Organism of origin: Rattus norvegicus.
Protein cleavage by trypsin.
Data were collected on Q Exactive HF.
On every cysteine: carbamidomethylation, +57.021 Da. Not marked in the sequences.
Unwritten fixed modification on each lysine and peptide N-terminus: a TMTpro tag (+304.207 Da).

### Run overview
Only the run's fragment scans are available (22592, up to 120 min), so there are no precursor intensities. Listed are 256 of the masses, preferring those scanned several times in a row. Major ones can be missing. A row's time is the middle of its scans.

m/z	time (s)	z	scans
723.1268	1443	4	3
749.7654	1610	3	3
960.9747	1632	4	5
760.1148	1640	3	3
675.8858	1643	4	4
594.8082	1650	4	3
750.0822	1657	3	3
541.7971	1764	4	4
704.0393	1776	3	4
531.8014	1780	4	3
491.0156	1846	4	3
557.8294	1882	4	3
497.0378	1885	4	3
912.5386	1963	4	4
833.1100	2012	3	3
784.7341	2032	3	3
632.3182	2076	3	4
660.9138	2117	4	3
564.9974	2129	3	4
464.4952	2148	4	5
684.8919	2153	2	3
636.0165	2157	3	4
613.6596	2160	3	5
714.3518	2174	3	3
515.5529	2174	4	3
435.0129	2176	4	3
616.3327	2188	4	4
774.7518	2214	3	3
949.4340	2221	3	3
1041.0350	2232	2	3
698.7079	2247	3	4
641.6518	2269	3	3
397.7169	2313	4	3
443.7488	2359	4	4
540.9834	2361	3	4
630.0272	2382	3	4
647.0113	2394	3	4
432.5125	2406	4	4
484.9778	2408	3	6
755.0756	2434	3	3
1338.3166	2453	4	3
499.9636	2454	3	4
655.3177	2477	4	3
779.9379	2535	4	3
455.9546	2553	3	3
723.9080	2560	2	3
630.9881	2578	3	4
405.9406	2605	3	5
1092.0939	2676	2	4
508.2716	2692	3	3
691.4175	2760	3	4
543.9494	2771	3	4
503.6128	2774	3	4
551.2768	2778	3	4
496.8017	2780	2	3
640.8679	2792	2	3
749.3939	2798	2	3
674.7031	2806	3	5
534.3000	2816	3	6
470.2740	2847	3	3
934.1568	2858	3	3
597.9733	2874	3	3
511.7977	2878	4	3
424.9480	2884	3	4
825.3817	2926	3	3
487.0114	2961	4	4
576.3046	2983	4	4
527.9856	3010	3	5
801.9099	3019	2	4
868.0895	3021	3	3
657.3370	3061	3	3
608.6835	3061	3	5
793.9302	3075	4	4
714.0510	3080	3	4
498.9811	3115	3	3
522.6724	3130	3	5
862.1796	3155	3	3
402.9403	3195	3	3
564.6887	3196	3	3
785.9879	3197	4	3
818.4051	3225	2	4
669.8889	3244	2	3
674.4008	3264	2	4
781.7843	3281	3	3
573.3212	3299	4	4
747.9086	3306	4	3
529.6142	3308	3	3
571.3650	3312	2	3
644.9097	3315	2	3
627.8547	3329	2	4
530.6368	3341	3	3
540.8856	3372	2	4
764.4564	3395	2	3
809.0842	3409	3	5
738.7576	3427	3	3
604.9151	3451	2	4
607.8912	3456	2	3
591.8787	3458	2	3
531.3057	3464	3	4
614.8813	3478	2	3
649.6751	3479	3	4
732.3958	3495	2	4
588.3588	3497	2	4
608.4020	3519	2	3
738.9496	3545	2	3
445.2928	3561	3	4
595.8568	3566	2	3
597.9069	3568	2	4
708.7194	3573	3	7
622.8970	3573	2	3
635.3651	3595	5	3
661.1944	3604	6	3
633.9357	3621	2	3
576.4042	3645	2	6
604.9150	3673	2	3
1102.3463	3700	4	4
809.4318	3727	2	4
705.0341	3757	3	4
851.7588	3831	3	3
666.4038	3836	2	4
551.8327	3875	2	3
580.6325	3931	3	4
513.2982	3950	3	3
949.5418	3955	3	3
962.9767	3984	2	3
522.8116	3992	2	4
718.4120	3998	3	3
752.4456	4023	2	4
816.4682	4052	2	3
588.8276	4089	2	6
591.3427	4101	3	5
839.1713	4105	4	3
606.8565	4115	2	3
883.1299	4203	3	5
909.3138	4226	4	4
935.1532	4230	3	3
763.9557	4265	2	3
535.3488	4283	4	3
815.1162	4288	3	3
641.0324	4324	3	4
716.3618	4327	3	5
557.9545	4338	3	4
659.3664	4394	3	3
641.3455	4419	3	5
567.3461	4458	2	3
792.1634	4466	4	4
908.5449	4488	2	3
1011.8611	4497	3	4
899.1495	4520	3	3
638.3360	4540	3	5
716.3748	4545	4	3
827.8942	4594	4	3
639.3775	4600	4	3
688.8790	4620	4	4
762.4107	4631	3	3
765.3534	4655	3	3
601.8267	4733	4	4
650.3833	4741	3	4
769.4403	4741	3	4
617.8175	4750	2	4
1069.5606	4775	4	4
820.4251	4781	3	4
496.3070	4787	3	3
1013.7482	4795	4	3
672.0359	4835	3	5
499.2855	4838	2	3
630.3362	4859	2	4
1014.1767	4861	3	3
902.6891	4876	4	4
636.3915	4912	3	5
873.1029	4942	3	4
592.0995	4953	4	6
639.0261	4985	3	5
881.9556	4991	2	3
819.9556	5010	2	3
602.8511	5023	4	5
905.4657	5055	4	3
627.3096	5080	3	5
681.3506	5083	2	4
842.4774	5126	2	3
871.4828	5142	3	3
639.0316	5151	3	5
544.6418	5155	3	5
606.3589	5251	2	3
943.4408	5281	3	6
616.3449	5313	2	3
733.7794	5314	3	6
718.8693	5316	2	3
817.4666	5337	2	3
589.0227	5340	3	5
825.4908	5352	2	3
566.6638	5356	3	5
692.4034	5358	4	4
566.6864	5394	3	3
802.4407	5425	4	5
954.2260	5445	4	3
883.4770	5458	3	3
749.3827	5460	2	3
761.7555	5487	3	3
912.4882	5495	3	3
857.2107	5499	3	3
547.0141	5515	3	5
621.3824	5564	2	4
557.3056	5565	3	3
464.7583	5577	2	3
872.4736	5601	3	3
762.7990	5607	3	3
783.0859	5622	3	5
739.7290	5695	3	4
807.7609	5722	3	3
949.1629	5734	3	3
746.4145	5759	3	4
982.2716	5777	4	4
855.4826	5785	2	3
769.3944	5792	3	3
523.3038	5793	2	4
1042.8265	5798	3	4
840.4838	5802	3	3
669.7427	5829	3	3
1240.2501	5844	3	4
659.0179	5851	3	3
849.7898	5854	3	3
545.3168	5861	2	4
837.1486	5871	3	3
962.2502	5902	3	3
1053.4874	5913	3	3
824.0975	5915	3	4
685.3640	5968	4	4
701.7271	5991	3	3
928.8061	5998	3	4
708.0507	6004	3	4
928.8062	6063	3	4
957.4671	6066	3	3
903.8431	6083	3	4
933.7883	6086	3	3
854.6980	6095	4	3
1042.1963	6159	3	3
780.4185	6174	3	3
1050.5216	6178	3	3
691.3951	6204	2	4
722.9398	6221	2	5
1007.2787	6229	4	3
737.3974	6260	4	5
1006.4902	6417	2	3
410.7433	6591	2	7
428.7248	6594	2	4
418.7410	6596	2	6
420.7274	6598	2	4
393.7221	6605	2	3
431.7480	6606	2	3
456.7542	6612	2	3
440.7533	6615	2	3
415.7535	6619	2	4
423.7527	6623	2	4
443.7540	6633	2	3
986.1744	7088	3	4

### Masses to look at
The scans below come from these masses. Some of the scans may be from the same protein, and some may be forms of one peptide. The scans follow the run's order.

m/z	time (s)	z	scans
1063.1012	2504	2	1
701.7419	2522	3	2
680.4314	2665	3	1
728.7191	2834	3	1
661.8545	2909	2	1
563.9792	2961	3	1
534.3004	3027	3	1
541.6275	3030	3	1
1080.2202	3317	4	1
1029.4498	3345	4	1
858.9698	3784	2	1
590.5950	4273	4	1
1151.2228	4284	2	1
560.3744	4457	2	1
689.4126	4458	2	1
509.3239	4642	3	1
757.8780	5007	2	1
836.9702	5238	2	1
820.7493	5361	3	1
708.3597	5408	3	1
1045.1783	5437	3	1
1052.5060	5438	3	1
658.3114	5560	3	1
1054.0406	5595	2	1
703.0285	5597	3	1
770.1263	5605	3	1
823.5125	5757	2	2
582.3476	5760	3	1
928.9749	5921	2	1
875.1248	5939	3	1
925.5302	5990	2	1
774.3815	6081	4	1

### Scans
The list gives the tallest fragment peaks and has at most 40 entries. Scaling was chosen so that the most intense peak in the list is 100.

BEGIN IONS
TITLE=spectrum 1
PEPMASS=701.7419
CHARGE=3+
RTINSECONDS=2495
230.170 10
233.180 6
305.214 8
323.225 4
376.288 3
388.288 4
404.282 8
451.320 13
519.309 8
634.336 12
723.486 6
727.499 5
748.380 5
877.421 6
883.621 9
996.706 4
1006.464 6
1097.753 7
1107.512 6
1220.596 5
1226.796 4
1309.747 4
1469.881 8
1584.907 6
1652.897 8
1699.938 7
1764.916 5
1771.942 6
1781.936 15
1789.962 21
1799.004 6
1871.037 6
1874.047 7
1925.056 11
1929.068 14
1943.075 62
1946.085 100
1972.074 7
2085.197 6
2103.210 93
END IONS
Leading candidate: VDDNEETIKK [0.99]
Labelled peaks: 451.320 [y_1], 883.621 [y_2], 996.706 [y_3], 1097.753 [y_4], 1226.796 [y_5], 1469.881 [y_7], 1584.907 [y_8], 1699.938 [y_9], 404.282 [b_1], 519.309 [b_2], 634.336 [b_3], 748.380 [b_4], 877.421 [b_5], 1006.464 [b_6], 1107.512 [b_7], 1220.596 [b_8], 1652.897 [b_9], 376.288 [a_1], 2103.210 [prec], 305.214 [cleaved tag]

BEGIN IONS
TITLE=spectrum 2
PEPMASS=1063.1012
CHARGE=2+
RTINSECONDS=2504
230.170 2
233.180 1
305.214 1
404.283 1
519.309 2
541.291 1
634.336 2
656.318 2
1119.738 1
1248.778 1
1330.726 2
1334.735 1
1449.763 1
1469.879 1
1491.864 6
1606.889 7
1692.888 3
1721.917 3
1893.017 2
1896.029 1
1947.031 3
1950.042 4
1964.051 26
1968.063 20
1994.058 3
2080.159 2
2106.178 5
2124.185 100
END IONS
Leading candidate: VDDNEETIKK and a sodium ion in place of a proton (+21.982 Da), position not fixed by the fragments [0.40]
Labelled peaks: 1248.778 [y_5], 1491.864 [y_7], 1606.889 [y_8], 1721.917 [y_9], 404.283 [b_1], 519.309 [b_2], 634.336 [b_3], 305.214 [cleaved tag]

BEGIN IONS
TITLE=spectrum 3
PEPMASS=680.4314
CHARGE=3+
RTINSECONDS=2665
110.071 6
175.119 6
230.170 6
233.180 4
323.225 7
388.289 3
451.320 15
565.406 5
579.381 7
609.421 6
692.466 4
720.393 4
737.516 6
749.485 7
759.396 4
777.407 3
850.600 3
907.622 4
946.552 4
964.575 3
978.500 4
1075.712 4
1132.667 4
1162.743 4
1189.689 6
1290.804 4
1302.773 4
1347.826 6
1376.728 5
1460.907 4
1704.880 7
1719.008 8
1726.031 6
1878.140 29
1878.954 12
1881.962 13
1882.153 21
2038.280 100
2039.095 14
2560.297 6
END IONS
Leading candidate: KIGPASQGLQK [0.99]
Labelled peaks: 451.320 [y_1], 579.381 [y_2], 692.466 [y_3], 749.485 [y_4], 964.575 [y_6], 1132.667 [y_8], 1189.689 [y_9], 1302.773 [y_10], 737.516 [b_1], 850.600 [b_2], 907.622 [b_3], 1075.712 [b_5], 1162.743 [b_6], 1290.804 [b_7], 1347.826 [b_8], 1460.907 [b_9]

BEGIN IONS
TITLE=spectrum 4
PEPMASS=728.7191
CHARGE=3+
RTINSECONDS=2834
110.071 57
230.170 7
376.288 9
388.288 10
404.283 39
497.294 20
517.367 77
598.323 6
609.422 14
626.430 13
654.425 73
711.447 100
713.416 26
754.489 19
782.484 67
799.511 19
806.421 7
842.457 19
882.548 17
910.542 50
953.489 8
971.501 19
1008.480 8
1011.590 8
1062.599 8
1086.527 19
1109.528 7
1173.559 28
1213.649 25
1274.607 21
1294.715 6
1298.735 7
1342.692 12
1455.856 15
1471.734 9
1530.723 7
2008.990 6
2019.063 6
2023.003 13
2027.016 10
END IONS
Leading candidate: VLHGAQTSDEEKDF [0.99]
Labelled peaks: 713.416 [y_3], 842.457 [y_4], 971.501 [y_5], 1086.527 [y_6], 1173.559 [y_7], 1274.607 [y_8], 1530.723 [y_11], 404.283 [b_1], 517.367 [b_2], 654.425 [b_3], 711.447 [b_4], 782.484 [b_5], 910.542 [b_6], 1011.590 [b_7], 1213.649 [b_9], 1342.692 [b_10], 1471.734 [b_11], 2019.063 [b_13], 953.489 [y_5-H2O], 497.294 [b_7-H2O++], 598.323 [b_9-H2O++], 376.288 [a_1], 626.430 [a_3], 754.489 [a_5], 882.548 [a_6], 806.421 [int DEEK], 110.071 [immonium H]

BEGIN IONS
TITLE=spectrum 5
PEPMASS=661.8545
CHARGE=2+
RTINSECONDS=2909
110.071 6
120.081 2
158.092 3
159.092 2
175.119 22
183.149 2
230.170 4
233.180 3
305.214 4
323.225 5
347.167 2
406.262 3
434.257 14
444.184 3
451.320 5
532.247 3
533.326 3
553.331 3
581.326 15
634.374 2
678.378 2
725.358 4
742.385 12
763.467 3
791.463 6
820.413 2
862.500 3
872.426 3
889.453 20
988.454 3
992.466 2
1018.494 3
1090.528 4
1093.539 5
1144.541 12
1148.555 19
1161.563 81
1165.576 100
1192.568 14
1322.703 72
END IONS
Leading candidate: EFPIANGDR [0.99]
Labelled peaks: 175.119 [y_1], 347.167 [y_3], 532.247 [y_5], 742.385 [y_7], 889.453 [y_8], 434.257 [b_1], 581.326 [b_2], 678.378 [b_3], 791.463 [b_4], 862.500 [b_5], 158.092 [y_1-NH3], 444.184 [y_4-NH3], 725.358 [y_7-NH3], 872.426 [y_8-NH3], 406.262 [a_1], 553.331 [a_2], 763.467 [a_4], 1322.703 [prec], 120.081 [immonium F], 305.214 [cleaved tag]

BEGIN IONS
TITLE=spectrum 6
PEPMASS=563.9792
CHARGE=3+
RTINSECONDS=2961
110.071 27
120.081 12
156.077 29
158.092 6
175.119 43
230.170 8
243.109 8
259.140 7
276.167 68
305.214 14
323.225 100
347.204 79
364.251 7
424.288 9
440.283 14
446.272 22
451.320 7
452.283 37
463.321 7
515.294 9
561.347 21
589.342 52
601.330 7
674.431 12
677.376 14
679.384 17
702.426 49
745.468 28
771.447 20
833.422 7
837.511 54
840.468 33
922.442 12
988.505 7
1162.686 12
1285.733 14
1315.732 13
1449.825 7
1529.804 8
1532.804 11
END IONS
Leading candidate: FHLNRSAAGWAR [0.70]
Labelled peaks: 175.119 [y_1], 988.505 [y_9], 452.283 [b_1], 589.342 [b_2], 702.426 [b_3], 158.092 [y_1-NH3], 424.288 [a_1], 561.347 [a_2], 674.431 [a_3], 110.071 [immonium H], 120.081 [immonium F], 305.214 [cleaved tag]

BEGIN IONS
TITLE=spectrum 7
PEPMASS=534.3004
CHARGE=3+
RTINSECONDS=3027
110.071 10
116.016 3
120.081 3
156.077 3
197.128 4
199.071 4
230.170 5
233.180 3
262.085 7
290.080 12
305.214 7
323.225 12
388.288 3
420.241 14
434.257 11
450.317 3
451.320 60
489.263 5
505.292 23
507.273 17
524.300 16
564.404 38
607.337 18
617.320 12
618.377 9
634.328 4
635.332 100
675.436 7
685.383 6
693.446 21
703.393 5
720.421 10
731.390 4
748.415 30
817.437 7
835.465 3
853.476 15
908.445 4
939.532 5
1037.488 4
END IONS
Leading candidate: DSQICELK [0.99]
Labelled peaks: 451.320 [y_1], 564.404 [y_2], 693.446 [y_3], 853.476 [y_4], 420.241 [b_1], 507.273 [b_2], 635.332 [b_3], 748.415 [b_4], 908.445 [b_5], 1037.488 [b_6], 675.436 [y_3-H2O], 835.465 [y_4-H2O], 489.263 [b_2-H2O], 617.320 [b_3-H2O], 731.390 [b_4-NH3], 607.337 [a_3], 720.421 [a_4], 262.085 [int CE-CO], 290.080 [int CE], 305.214 [cleaved tag]

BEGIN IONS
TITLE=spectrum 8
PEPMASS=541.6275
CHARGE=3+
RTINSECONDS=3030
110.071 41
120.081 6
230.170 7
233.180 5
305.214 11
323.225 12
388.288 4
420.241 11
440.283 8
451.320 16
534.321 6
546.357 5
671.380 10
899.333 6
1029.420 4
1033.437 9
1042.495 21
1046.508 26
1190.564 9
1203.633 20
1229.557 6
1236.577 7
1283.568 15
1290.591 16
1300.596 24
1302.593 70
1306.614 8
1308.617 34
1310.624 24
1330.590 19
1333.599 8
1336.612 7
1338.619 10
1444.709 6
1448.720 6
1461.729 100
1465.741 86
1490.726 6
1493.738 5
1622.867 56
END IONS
Leading candidate: unassigned

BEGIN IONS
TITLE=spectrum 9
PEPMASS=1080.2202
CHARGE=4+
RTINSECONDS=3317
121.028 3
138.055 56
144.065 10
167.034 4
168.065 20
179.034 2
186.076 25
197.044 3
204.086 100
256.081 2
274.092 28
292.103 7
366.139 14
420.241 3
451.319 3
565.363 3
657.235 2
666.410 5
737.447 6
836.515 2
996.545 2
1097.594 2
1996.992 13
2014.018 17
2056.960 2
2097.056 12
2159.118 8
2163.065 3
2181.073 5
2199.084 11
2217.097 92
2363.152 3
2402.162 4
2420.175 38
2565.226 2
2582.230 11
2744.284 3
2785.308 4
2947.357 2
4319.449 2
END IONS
Leading candidate: DYGN[Glycan:HexNAc6Hex4Fuc1NeuAc1]YTCVATNK [0.90]
Labelled peaks: 451.319 [y_1], 565.363 [y_2], 666.410 [y_3], 737.447 [y_4], 836.515 [y_5], 996.545 [y_6], 1097.594 [y_7], 420.241 [b_1], 138.055 [HexNAc fragment], 144.065 [HexNAc fragment], 168.065 [HexNAc-2H2O], 186.076 [HexNAc-H2O], 204.086 [HexNAc], 274.092 [NeuAc-H2O], 292.103 [NeuAc], 366.139 [HexHexNAc], 657.235 [HexHexNAcNeuAc], 2014.018 [Y0], 2217.097 [Y1], 2363.152 [Y1+Fuc], 2420.175 [Y2], 2582.230 [Y3], 2744.284 [Y4]

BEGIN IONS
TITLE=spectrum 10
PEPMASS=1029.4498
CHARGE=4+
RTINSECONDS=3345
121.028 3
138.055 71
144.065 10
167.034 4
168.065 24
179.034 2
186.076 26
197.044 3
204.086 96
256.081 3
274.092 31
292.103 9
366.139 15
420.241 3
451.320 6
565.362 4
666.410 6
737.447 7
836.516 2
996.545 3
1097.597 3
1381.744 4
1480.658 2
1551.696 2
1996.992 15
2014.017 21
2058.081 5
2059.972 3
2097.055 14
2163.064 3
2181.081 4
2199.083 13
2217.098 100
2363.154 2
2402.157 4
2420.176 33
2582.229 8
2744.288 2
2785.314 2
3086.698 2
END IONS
Leading candidate: DYGN[Glycan:HexNAc5Hex4Fuc1NeuAc1]YTCVATNK [0.90]
Labelled peaks: 451.320 [y_1], 565.362 [y_2], 666.410 [y_3], 737.447 [y_4], 836.516 [y_5], 996.545 [y_6], 1097.597 [y_7], 420.241 [b_1], 138.055 [HexNAc fragment], 144.065 [HexNAc fragment], 168.065 [HexNAc-2H2O], 186.076 [HexNAc-H2O], 204.086 [HexNAc], 274.092 [NeuAc-H2O], 292.103 [NeuAc], 366.139 [HexHexNAc], 2014.017 [Y0], 2217.098 [Y1], 2363.154 [Y1+Fuc], 2420.176 [Y2], 2582.229 [Y3], 2744.288 [Y4]

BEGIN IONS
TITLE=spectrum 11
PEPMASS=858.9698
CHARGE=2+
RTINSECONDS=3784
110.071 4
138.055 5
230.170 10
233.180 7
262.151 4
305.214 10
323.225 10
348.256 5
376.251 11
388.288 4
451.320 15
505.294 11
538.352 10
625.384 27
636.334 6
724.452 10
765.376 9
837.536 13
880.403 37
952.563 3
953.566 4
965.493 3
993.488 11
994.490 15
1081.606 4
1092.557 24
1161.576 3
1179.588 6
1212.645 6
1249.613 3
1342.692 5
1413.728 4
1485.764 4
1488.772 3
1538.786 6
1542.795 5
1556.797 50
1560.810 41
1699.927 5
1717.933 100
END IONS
Leading candidate: AEMEDLVSSK [0.99]
Labelled peaks: 451.320 [y_1], 538.352 [y_2], 625.384 [y_3], 724.452 [y_4], 837.536 [y_5], 952.563 [y_6], 1081.606 [y_7], 1212.645 [y_8], 376.251 [b_1], 505.294 [b_2], 636.334 [b_3], 765.376 [b_4], 880.403 [b_5], 993.488 [b_6], 1092.557 [b_7], 1179.588 [b_8], 1161.576 [b_8-H2O], 348.256 [a_1], 965.493 [a_6], 305.214 [cleaved tag], 953.566 [y_6 isotope]

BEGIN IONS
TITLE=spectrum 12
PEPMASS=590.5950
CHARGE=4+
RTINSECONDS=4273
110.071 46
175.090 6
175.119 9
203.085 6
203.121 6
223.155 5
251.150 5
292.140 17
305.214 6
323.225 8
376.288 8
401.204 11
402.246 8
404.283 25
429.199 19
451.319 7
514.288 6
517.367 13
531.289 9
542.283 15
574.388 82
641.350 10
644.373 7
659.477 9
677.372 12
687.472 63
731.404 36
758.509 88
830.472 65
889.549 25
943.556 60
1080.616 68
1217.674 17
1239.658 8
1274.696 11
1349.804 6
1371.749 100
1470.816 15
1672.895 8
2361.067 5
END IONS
Leading candidate: VLGLAMVPGHHIVSIEVQR [0.99]
Labelled peaks: 175.119 [y_1], 402.246 [y_3], 531.289 [y_4], 644.373 [y_5], 731.404 [y_6], 830.472 [y_7], 943.556 [y_8], 1080.616 [y_9], 1217.674 [y_10], 1274.696 [y_11], 1371.749 [y_12], 1470.816 [y_13], 1672.895 [y_15], 404.283 [b_1], 517.367 [b_2], 574.388 [b_3], 687.472 [b_4], 758.509 [b_5], 889.549 [b_6], 677.372 [y_12-H2O++], 376.288 [a_1], 659.477 [a_4], 175.090 [int AM-CO], 203.085 [int AM], 223.155 [int HI-CO], 251.150 [int HI], 292.140 [int PGH], 429.199 [int PGHH], 542.283 [int PGHHI], 641.350 [int PGHHIV], 110.071 [immonium H], 305.214 [cleaved tag]

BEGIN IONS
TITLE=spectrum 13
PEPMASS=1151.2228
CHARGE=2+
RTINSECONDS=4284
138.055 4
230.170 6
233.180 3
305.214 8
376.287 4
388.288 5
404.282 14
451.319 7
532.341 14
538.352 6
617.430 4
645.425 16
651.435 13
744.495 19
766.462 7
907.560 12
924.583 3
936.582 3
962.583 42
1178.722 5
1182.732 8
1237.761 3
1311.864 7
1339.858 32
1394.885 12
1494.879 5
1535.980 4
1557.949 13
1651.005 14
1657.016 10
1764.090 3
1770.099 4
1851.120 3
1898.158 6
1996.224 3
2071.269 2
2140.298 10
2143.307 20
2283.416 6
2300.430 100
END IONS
Leading candidate: VQIVYKPVDLSK [0.99]
Labelled peaks: 451.319 [y_1], 538.352 [y_2], 651.435 [y_3], 766.462 [y_4], 962.583 [y_6], 1394.885 [y_7], 1557.949 [y_8], 1657.016 [y_9], 1770.099 [y_10], 1898.158 [y_11], 404.282 [b_1], 532.341 [b_2], 645.425 [b_3], 744.495 [b_4], 907.560 [b_5], 1339.858 [b_6], 1535.980 [b_8], 1651.005 [b_9], 1764.090 [b_10], 1851.120 [b_11], 376.287 [a_1], 617.430 [a_3], 1311.864 [a_6], 305.214 [cleaved tag]

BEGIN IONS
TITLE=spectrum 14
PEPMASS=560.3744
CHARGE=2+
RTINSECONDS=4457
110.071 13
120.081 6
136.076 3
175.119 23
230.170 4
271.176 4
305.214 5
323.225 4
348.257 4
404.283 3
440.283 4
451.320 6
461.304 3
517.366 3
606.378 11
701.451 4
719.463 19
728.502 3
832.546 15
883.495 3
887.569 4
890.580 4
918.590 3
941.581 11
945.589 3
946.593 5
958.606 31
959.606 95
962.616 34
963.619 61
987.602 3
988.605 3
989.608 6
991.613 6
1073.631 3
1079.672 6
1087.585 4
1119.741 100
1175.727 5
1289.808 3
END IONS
Leading candidate: SLTLLIR [0.75]; else SITLILR [0.15]
I/L variants: identical fragment masses.
Labelled peaks, taking the likeliest candidate: 175.119 [y_1], 728.502 [y_6], 606.378 [b_3], 719.463 [b_4], 832.546 [b_5], 271.176 [y_2-NH3], 701.451 [b_4-H2O], 1119.741 [prec], 305.214 [cleaved tag]

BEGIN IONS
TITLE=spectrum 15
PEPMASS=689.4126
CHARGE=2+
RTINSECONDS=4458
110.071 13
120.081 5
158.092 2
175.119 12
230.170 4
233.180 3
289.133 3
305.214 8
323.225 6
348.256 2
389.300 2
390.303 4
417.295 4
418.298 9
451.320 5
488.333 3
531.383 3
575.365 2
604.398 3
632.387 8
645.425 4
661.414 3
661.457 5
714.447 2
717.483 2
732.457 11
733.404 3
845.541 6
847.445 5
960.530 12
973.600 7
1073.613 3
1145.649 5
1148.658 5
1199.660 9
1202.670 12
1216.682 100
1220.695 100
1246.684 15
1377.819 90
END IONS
Leading candidate: ILNSIQVMR [0.99]
Labelled peaks: 175.119 [y_1], 733.404 [y_6], 847.445 [y_7], 960.530 [y_8], 418.298 [b_1], 531.383 [b_2], 645.425 [b_3], 732.457 [b_4], 845.541 [b_5], 973.600 [b_6], 158.092 [y_1-NH3], 289.133 [y_2-NH3], 714.447 [b_4-H2O], 390.303 [a_1], 1377.819 [prec], 305.214 [cleaved tag]

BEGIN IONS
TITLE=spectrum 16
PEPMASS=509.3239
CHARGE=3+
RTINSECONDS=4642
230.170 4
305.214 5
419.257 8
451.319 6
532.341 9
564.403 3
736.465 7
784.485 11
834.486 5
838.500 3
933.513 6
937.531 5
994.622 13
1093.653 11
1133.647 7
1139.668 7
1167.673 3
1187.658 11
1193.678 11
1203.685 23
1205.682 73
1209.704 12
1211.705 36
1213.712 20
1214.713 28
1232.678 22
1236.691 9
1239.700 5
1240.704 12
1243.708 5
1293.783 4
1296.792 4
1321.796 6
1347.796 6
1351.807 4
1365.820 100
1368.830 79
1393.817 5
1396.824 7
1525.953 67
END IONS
Leading candidate: no peptide assigned

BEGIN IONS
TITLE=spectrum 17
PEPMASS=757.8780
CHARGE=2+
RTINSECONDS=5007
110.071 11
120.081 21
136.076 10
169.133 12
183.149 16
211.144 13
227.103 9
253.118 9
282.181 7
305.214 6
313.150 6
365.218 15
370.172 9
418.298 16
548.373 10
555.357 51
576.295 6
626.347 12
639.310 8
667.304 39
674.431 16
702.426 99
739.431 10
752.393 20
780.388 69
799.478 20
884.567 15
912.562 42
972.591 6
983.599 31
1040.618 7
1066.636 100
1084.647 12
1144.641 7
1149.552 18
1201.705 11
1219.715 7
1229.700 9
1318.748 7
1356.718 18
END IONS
Leading candidate: DSCLPSQGLSF [0.60]
Labelled peaks: 253.118 [y_2], 667.304 [b_3], 780.388 [b_4], 1149.552 [b_8], 639.310 [a_3], 752.393 [a_4], 313.150 [int PSQ], 370.172 [int PSQG], 120.081 [immonium F], 305.214 [cleaved tag]

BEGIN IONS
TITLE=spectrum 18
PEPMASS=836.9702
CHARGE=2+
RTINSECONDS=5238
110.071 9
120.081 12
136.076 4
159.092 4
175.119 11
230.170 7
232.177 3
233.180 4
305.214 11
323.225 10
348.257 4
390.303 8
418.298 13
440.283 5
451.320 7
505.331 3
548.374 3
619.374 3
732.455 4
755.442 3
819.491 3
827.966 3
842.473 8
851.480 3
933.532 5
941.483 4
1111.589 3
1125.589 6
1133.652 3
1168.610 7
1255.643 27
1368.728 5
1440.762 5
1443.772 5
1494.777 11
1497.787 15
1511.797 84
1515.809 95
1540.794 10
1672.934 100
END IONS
Leading candidate: ISGGLSNLSFAFR [0.99]
Labelled peaks: 175.119 [y_1], 941.483 [y_8], 1111.589 [y_10], 1168.610 [y_11], 1255.643 [y_12], 418.298 [b_1], 505.331 [b_2], 619.374 [b_4], 732.455 [b_5], 819.491 [b_6], 933.532 [b_7], 1133.652 [b_9], 390.303 [a_1], 827.966 [prec-H2O++], 1672.934 [prec], 120.081 [immonium F], 305.214 [cleaved tag]

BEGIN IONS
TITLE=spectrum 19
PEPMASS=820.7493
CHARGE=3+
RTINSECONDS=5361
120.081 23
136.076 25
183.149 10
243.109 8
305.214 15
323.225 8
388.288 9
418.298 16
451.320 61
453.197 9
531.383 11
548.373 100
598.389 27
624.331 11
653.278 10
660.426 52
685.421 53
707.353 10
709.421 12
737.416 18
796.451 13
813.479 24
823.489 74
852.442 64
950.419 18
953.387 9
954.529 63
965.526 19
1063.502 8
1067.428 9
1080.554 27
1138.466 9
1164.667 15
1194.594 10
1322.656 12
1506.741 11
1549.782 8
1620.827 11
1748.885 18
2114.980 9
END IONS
Leading candidate: SYS[Phospho]LDLDNQNLQSFK [0.65]; else S[Phospho]YSLDLDNQNLQSFK [0.30]
The peaks do not settle the modification site.
Labelled peaks, taking the likeliest candidate: 451.320 [y_1], 598.389 [y_2], 685.421 [y_3], 813.479 [y_4], 950.419 [b_5], 1063.502 [b_6], 796.451 [y_4-NH3], 624.331 [b_3-H3PO4], 737.416 [b_4-H3PO4], 852.442 [b_5-H3PO4], 965.526 [b_6-H3PO4], 1080.554 [b_7-H3PO4], 1194.594 [b_8-H3PO4], 1322.656 [b_9-H3PO4], 1549.782 [b_11-H3PO4], 243.109 [int NQ], 120.081 [immonium F], 136.076 [immonium Y], 305.214 [cleaved tag]

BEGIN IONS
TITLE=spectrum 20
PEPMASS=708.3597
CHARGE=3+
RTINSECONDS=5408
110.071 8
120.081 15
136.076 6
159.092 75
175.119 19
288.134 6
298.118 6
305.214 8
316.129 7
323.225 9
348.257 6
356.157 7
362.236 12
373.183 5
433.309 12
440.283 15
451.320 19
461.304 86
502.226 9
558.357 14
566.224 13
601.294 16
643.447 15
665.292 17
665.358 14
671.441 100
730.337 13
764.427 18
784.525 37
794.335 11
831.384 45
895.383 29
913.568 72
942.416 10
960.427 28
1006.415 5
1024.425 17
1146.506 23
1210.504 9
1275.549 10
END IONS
Leading candidate: GVPLLEWETEVEM[Oxidation]DR [0.99]
Labelled peaks: 175.119 [y_1], 566.224 [y_4], 665.292 [y_5], 794.335 [y_6], 895.383 [y_7], 1024.425 [y_8], 1210.504 [y_9], 362.236 [b_1], 461.304 [b_2], 558.357 [b_3], 671.441 [b_4], 784.525 [b_5], 913.568 [b_6], 373.183 [y_3-CH4SO], 502.226 [y_4-CH4SO], 601.294 [y_5-CH4SO], 730.337 [y_6-CH4SO], 831.384 [y_7-CH4SO], 960.427 [y_8-CH4SO], 1006.415 [y_8-H2O], 1146.506 [y_9-CH4SO], 1275.549 [y_10-CH4SO], 433.309 [a_2], 643.447 [a_4], 288.134 [int EW-CO], 298.118 [int EW-H2O], 316.129 [int EW], 159.092 [immonium W], 305.214 [cleaved tag]

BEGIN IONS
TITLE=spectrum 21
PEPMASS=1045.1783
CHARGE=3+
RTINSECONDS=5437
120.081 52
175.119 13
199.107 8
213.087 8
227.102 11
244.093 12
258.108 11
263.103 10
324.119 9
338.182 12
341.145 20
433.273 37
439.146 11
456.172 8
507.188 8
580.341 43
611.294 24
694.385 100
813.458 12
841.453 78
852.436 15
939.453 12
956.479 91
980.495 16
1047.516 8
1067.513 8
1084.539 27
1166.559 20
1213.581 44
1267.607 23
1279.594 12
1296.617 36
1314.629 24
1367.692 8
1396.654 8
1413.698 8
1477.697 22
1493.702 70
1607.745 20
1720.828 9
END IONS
Leading candidate: GAFNFDQETVINPETGEQIQSWYR [0.99]
Labelled peaks: 175.119 [y_1], 338.182 [y_2], 611.294 [y_4], 852.436 [y_6], 980.495 [y_7], 1166.559 [y_9], 1267.607 [y_10], 1396.654 [y_11], 1493.702 [y_12], 1607.745 [y_13], 1720.828 [y_14], 433.273 [b_2], 580.341 [b_3], 694.385 [b_4], 841.453 [b_5], 956.479 [b_6], 1084.539 [b_7], 1213.581 [b_8], 1314.629 [b_9], 1413.698 [b_10], 939.453 [b_6-NH3], 1067.513 [b_7-NH3], 1296.617 [b_9-H2O], 813.458 [a_5], 199.107 [int PE-CO], 227.102 [int PE], 244.093 [int DQ], 258.108 [int QE], 263.103 [int FD], 341.145 [int NPE], 120.081 [immonium F]

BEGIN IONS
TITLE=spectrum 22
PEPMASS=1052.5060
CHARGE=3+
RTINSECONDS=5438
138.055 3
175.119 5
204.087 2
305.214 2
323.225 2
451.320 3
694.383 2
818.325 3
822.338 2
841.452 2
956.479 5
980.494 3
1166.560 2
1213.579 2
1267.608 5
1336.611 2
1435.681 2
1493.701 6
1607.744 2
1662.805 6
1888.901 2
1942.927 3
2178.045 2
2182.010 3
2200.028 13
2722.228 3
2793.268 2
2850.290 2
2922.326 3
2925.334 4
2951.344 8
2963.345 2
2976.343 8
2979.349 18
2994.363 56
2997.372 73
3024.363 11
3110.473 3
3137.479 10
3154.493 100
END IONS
Leading candidate: not identified

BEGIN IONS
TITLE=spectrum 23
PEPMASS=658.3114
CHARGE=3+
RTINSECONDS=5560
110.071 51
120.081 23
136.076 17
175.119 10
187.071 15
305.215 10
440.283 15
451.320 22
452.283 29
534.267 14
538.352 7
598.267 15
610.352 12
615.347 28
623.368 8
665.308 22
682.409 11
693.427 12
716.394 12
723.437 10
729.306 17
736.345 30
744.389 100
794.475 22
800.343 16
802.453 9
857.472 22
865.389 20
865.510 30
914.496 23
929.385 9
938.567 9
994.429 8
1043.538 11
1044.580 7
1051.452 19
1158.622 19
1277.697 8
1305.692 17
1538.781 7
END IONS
Leading candidate: FYELGEEAMEM[Oxidation]FR as its M+1 isotope [0.98]
Labelled peaks: 175.119 [y_1], 598.267 [y_4], 729.306 [y_5], 800.343 [y_6], 929.385 [y_7], 452.283 [b_1], 615.347 [b_2], 744.389 [b_3], 857.472 [b_4], 914.496 [b_5], 1043.538 [b_6], 534.267 [y_4-CH4SO], 665.308 [y_5-CH4SO], 736.345 [y_6-CH4SO], 865.389 [y_7-CH4SO], 994.429 [y_8-CH4SO], 1051.452 [y_9-CH4SO], 716.394 [a_3], 187.071 [int GE], 120.081 [immonium F], 136.076 [immonium Y], 305.215 [cleaved tag]

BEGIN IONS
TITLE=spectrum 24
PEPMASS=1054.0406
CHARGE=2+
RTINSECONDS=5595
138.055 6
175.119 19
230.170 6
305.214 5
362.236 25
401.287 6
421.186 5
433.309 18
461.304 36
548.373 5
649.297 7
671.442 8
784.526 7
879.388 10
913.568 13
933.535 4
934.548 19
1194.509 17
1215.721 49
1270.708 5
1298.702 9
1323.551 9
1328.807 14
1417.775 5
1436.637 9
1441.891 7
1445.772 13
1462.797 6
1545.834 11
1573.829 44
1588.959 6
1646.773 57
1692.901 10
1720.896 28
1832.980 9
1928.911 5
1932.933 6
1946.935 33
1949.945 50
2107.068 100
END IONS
Against scan 20, the neutral mass is about 15.99 Da lighter. Shared peaks include that scan's b_1, b_2, b_4, b_5, b_6 and y_1. Shifted by that mass: that scan's y_5 to 649.297, y_7 to 879.388, y_9 to 1194.509.
Leading candidate: GVPLLEWETEVEMDR [0.99]
Labelled peaks: 175.119 [y_1], 421.186 [y_3], 649.297 [y_5], 879.388 [y_7], 1194.509 [y_9], 1323.551 [y_10], 1436.637 [y_11], 1646.773 [y_13], 362.236 [b_1], 461.304 [b_2], 671.442 [b_4], 784.526 [b_5], 913.568 [b_6], 433.309 [a_2], 2107.068 [prec], 305.214 [cleaved tag]

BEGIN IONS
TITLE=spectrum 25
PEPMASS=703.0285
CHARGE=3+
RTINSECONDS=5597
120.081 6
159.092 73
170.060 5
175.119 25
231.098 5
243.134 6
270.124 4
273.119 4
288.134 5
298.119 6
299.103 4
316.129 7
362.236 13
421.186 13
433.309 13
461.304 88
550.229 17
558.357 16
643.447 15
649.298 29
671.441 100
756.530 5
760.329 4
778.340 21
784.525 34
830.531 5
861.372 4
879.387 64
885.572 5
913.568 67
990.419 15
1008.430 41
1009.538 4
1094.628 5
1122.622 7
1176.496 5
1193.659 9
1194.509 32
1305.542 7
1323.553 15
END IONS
The same neutral mass as scan 24, at another charge and at about the same time. Recurring here: that scan's b_5, b_6, y_1, y_3, y_5, y_7, y_9 and y_10.
Leading candidate: GVPLLEWETEVEMDR [0.99]
Labelled peaks: 175.119 [y_1], 421.186 [y_3], 550.229 [y_4], 649.298 [y_5], 778.340 [y_6], 879.387 [y_7], 1008.430 [y_8], 1194.509 [y_9], 1323.553 [y_10], 362.236 [b_1], 461.304 [b_2], 558.357 [b_3], 671.441 [b_4], 784.525 [b_5], 913.568 [b_6], 273.119 [y_2-NH3], 760.329 [y_6-H2O], 861.372 [y_7-H2O], 990.419 [y_8-H2O], 1176.496 [y_9-H2O], 1305.542 [y_10-H2O], 433.309 [a_2], 643.447 [a_4], 756.530 [a_5], 885.572 [a_6], 231.098 [int ET], 243.134 [int LE], 288.134 [int EW-CO], 298.119 [int EW-H2O], 316.129 [int EW], 159.092 [immonium W]

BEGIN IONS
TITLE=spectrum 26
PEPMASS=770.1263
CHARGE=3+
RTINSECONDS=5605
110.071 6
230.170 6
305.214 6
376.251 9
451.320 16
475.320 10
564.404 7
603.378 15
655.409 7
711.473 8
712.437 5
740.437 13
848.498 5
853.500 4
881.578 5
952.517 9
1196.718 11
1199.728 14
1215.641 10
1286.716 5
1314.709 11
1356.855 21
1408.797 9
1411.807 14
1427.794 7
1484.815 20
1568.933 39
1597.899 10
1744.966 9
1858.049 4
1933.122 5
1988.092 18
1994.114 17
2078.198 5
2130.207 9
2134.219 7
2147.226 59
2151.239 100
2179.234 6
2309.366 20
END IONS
Leading candidate: no reliable match

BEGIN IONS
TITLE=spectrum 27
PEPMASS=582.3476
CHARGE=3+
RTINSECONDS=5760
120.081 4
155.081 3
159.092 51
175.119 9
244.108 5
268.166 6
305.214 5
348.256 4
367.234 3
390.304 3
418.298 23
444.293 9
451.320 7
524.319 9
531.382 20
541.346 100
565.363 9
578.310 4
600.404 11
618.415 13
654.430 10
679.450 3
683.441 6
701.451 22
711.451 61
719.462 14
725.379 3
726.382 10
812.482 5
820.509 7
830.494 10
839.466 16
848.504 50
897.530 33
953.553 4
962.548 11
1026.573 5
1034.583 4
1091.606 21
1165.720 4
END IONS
Leading candidate: LLSTEWGLPGLVR [0.99]
Labelled peaks: 175.119 [y_1], 444.293 [y_4], 541.346 [y_5], 654.430 [y_6], 711.451 [y_7], 897.530 [y_8], 1026.573 [y_9], 418.298 [b_1], 531.382 [b_2], 618.415 [b_3], 719.462 [b_4], 848.504 [b_5], 1034.583 [b_6], 1091.606 [b_7], 524.319 [y_5-NH3], 600.404 [b_3-H2O], 701.451 [b_4-H2O], 830.494 [b_5-H2O], 390.304 [a_1], 820.509 [a_5], 155.081 [int PG], 244.108 [int WG], 268.166 [int GLP], 367.234 [int PGLV], 159.092 [immonium W], 305.214 [cleaved tag]

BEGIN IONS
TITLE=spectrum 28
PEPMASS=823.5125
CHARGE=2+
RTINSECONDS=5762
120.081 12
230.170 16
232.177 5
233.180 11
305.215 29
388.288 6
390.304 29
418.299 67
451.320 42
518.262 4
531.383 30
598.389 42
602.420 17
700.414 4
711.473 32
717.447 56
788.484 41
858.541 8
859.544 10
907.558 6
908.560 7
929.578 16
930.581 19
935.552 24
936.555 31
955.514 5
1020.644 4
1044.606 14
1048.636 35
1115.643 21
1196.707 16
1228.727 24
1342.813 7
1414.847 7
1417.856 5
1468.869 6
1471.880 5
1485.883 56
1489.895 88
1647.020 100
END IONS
Leading candidate: IIADAFLFK [0.99]
Labelled peaks: 451.320 [y_1], 598.389 [y_2], 711.473 [y_3], 858.541 [y_4], 929.578 [y_5], 1044.606 [y_6], 1115.643 [y_7], 1228.727 [y_8], 418.299 [b_1], 531.383 [b_2], 602.420 [b_3], 717.447 [b_4], 788.484 [b_5], 935.552 [b_6], 1048.636 [b_7], 390.304 [a_1], 907.558 [a_6], 1020.644 [a_7], 120.081 [immonium F], 305.215 [cleaved tag], 908.560 [a_6 isotope]

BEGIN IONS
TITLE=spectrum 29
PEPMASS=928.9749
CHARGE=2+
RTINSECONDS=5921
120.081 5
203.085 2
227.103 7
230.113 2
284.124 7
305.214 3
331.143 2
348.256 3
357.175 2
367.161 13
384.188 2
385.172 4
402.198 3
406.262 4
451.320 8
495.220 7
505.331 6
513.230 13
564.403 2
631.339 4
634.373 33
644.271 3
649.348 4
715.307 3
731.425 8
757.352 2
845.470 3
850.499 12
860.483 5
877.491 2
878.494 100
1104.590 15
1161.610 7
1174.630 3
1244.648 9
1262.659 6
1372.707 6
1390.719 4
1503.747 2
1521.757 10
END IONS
Leading candidate: TVEPFPEGTQMAVF [0.99]
Labelled peaks: 406.262 [b_1], 505.331 [b_2], 634.373 [b_3], 731.425 [b_4], 878.494 [b_5], 1104.590 [b_7], 1161.610 [b_8], 1262.659 [b_9], 1390.719 [b_10], 1521.757 [b_11], 860.483 [b_5-H2O], 1244.648 [b_9-H2O], 1372.707 [b_10-H2O], 1503.747 [b_11-H2O], 850.499 [a_5], 203.085 [int MA], 227.103 [int EP], 230.113 [int TQ], 284.124 [int PEG], 331.143 [int QMA], 385.172 [int PEGT], 513.230 [int PEGTQ], 644.271 [int PEGTQM], 120.081 [immonium F], 305.214 [cleaved tag]

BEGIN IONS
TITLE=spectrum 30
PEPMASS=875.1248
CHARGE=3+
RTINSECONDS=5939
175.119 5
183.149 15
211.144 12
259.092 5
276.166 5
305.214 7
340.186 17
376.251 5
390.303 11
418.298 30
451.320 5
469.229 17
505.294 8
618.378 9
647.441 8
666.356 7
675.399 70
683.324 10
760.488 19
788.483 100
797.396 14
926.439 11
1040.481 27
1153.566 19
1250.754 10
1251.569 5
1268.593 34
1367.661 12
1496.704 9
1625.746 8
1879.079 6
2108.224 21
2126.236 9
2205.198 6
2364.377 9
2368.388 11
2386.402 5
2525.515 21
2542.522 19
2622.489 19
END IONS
Leading candidate: AELGIPLEEVDLNEMNYLTR [0.99]
Labelled peaks: 175.119 [y_1], 276.166 [y_2], 666.356 [y_5], 797.396 [y_6], 926.439 [y_7], 1040.481 [y_8], 1153.566 [y_9], 1268.593 [y_10], 1367.661 [y_11], 1496.704 [y_12], 1625.746 [y_13], 376.251 [b_1], 505.294 [b_2], 618.378 [b_3], 675.399 [b_4], 788.483 [b_5], 1251.569 [y_10-NH3], 760.488 [a_5], 183.149 [int IP-CO], 211.144 [int IP], 259.092 [int EE], 340.186 [int PLE], 469.229 [int PLEE], 683.324 [int PLEEVD], 305.214 [cleaved tag]

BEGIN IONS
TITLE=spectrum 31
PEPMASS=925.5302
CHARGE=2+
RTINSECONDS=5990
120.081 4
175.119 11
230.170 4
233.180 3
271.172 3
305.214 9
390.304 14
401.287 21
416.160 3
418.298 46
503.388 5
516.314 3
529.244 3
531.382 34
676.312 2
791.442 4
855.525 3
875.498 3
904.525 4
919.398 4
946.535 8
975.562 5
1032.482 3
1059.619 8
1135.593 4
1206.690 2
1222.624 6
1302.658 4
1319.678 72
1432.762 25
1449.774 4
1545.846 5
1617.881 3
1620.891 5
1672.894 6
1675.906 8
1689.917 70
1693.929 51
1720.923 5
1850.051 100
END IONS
Leading candidate: LLPSCALFQDLIR [0.99]
Labelled peaks: 175.119 [y_1], 401.287 [y_3], 516.314 [y_4], 791.442 [y_6], 904.525 [y_7], 975.562 [y_8], 1135.593 [y_9], 1222.624 [y_10], 1319.678 [y_11], 1432.762 [y_12], 418.298 [b_1], 531.382 [b_2], 875.498 [b_5], 946.535 [b_6], 1059.619 [b_7], 1206.690 [b_8], 1449.774 [b_10], 1302.658 [y_11-NH3], 390.304 [a_1], 503.388 [a_2], 1850.051 [prec], 416.160 [int PSCA], 529.244 [int PSCAL], 676.312 [int PSCALF], 120.081 [immonium F], 305.214 [cleaved tag]

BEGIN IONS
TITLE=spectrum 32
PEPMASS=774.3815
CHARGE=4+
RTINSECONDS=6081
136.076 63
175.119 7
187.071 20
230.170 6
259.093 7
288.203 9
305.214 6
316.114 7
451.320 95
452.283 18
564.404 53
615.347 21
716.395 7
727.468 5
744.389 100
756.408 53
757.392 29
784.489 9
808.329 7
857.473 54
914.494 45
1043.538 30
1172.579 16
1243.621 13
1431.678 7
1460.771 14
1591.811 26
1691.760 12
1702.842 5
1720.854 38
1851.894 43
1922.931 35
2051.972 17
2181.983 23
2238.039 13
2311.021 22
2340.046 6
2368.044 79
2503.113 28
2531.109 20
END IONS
Leading candidate: FYELGEEAMEMFREDEGYIK [0.99]
Labelled peaks: 451.320 [y_1], 564.404 [y_2], 727.468 [y_3], 784.489 [y_4], 1460.771 [y_9], 1591.811 [y_10], 1720.854 [y_11], 1851.894 [y_12], 1922.931 [y_13], 2051.972 [y_14], 2238.039 [y_16], 452.283 [b_1], 615.347 [b_2], 744.389 [b_3], 857.473 [b_4], 914.494 [b_5], 1043.538 [b_6], 1172.579 [b_7], 1243.621 [b_8], 2181.983 [b_15], 2311.021 [b_16], 2368.044 [b_17], 2531.109 [b_18], 1702.842 [y_11-H2O], 716.395 [a_3], 2340.046 [a_17], 2503.113 [a_18], 187.071 [int GE], 259.093 [int EE], 316.114 [int GEE], 136.076 [immonium Y], 305.214 [cleaved tag]

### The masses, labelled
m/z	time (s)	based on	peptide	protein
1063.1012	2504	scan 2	VDDNEETIKK + a sodium ion in place of a proton (+21.982 Da) (site open) (only a guess)	Ak1, if the peptide is right
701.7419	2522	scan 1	VDDNEETIKK	Ak1
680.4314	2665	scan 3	KIGPASQGLQK	Ca2
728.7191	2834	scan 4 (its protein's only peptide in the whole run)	VLHGAQTSDEEKDF	Slirp (rests on one peptide)
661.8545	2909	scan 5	EFPIANGDR	Ca2
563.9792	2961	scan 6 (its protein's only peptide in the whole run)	FHLNRSAAGWAR (uncertain)	Robo3, if the peptide is right (rests on one peptide)
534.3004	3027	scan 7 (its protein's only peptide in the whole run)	DSQICELK	Cdnf (or a close relative) (rests on one peptide)
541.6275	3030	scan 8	unknown	-
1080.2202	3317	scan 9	DYGN[Glycan:HexNAc6Hex4Fuc1NeuAc1]YTCVATNK	Opcml
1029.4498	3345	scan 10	DYGN[Glycan:HexNAc5Hex4Fuc1NeuAc1]YTCVATNK	Opcml
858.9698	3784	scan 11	AEMEDLVSSK	Myh11
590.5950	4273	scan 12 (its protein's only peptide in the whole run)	VLGLAMVPGHHIVSIEVQR	Naa38 (rests on one peptide)
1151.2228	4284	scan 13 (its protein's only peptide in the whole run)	VQIVYKPVDLSK	Mapt (rests on one peptide)
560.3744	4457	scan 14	SLTLLIR (I or L uncertain)	Snx14
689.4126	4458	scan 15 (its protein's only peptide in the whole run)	ILNSIQVMR	Ephb2 (rests on one peptide)
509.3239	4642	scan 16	unknown	-
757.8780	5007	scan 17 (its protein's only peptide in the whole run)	DSCLPSQGLSF (uncertain)	Dlg3, if the peptide is right (rests on one peptide)
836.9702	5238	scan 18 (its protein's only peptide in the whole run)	ISGGLSNLSFAFR	Mtr (rests on one peptide)
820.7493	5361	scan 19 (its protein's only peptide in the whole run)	SYS[Phospho]LDLDNQNLQSFK (site uncertain)	Sytl5 (rests on one peptide)
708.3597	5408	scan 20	GVPLLEWETEVEM[Oxidation]DR	Clcn6
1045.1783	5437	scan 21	GAFNFDQETVINPETGEQIQSWYR	Dpp3
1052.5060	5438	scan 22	unknown	-
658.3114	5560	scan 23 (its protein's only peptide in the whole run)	FYELGEEAMEM[Oxidation]FR as its M+1 isotope	Kcna2 (rests on one peptide)
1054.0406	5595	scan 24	GVPLLEWETEVEMDR	Clcn6
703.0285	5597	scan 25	GVPLLEWETEVEMDR	Clcn6
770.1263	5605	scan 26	unknown	-
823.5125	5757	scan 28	IIADAFLFK	Idi1
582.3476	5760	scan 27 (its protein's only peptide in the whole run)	LLSTEWGLPGLVR	Prelid3a (rests on one peptide)
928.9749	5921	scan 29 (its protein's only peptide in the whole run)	TVEPFPEGTQMAVF	Msra (rests on one peptide)
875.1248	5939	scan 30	AELGIPLEEVDLNEMNYLTR	Idi1
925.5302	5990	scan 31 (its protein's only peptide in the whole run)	LLPSCALFQDLIR	Srd5a3 (rests on one peptide)
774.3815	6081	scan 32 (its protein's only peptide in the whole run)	FYELGEEAMEMFREDEGYIK	Kcna2 (rests on one peptide)

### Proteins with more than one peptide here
- Scans 3 and 5: 2 peptides of Carbonic anhydrase 2 (Ca2, P27139). These scans cover residues 19-27 and 148-158 of its 260 residues.
- Scans 23 and 32: 2 peptides of Potassium voltage-gated channel subfamily A member 2 (Kcna2, P63142). These scans cover residues 115-134 of its 499 residues.
- Scans 28 and 30: 2 peptides of Isopentenyl-diphosphate Delta-isomerase 1 (Idi1, O35760). These scans cover residues 114-133 and 199-207 of its 227 residues.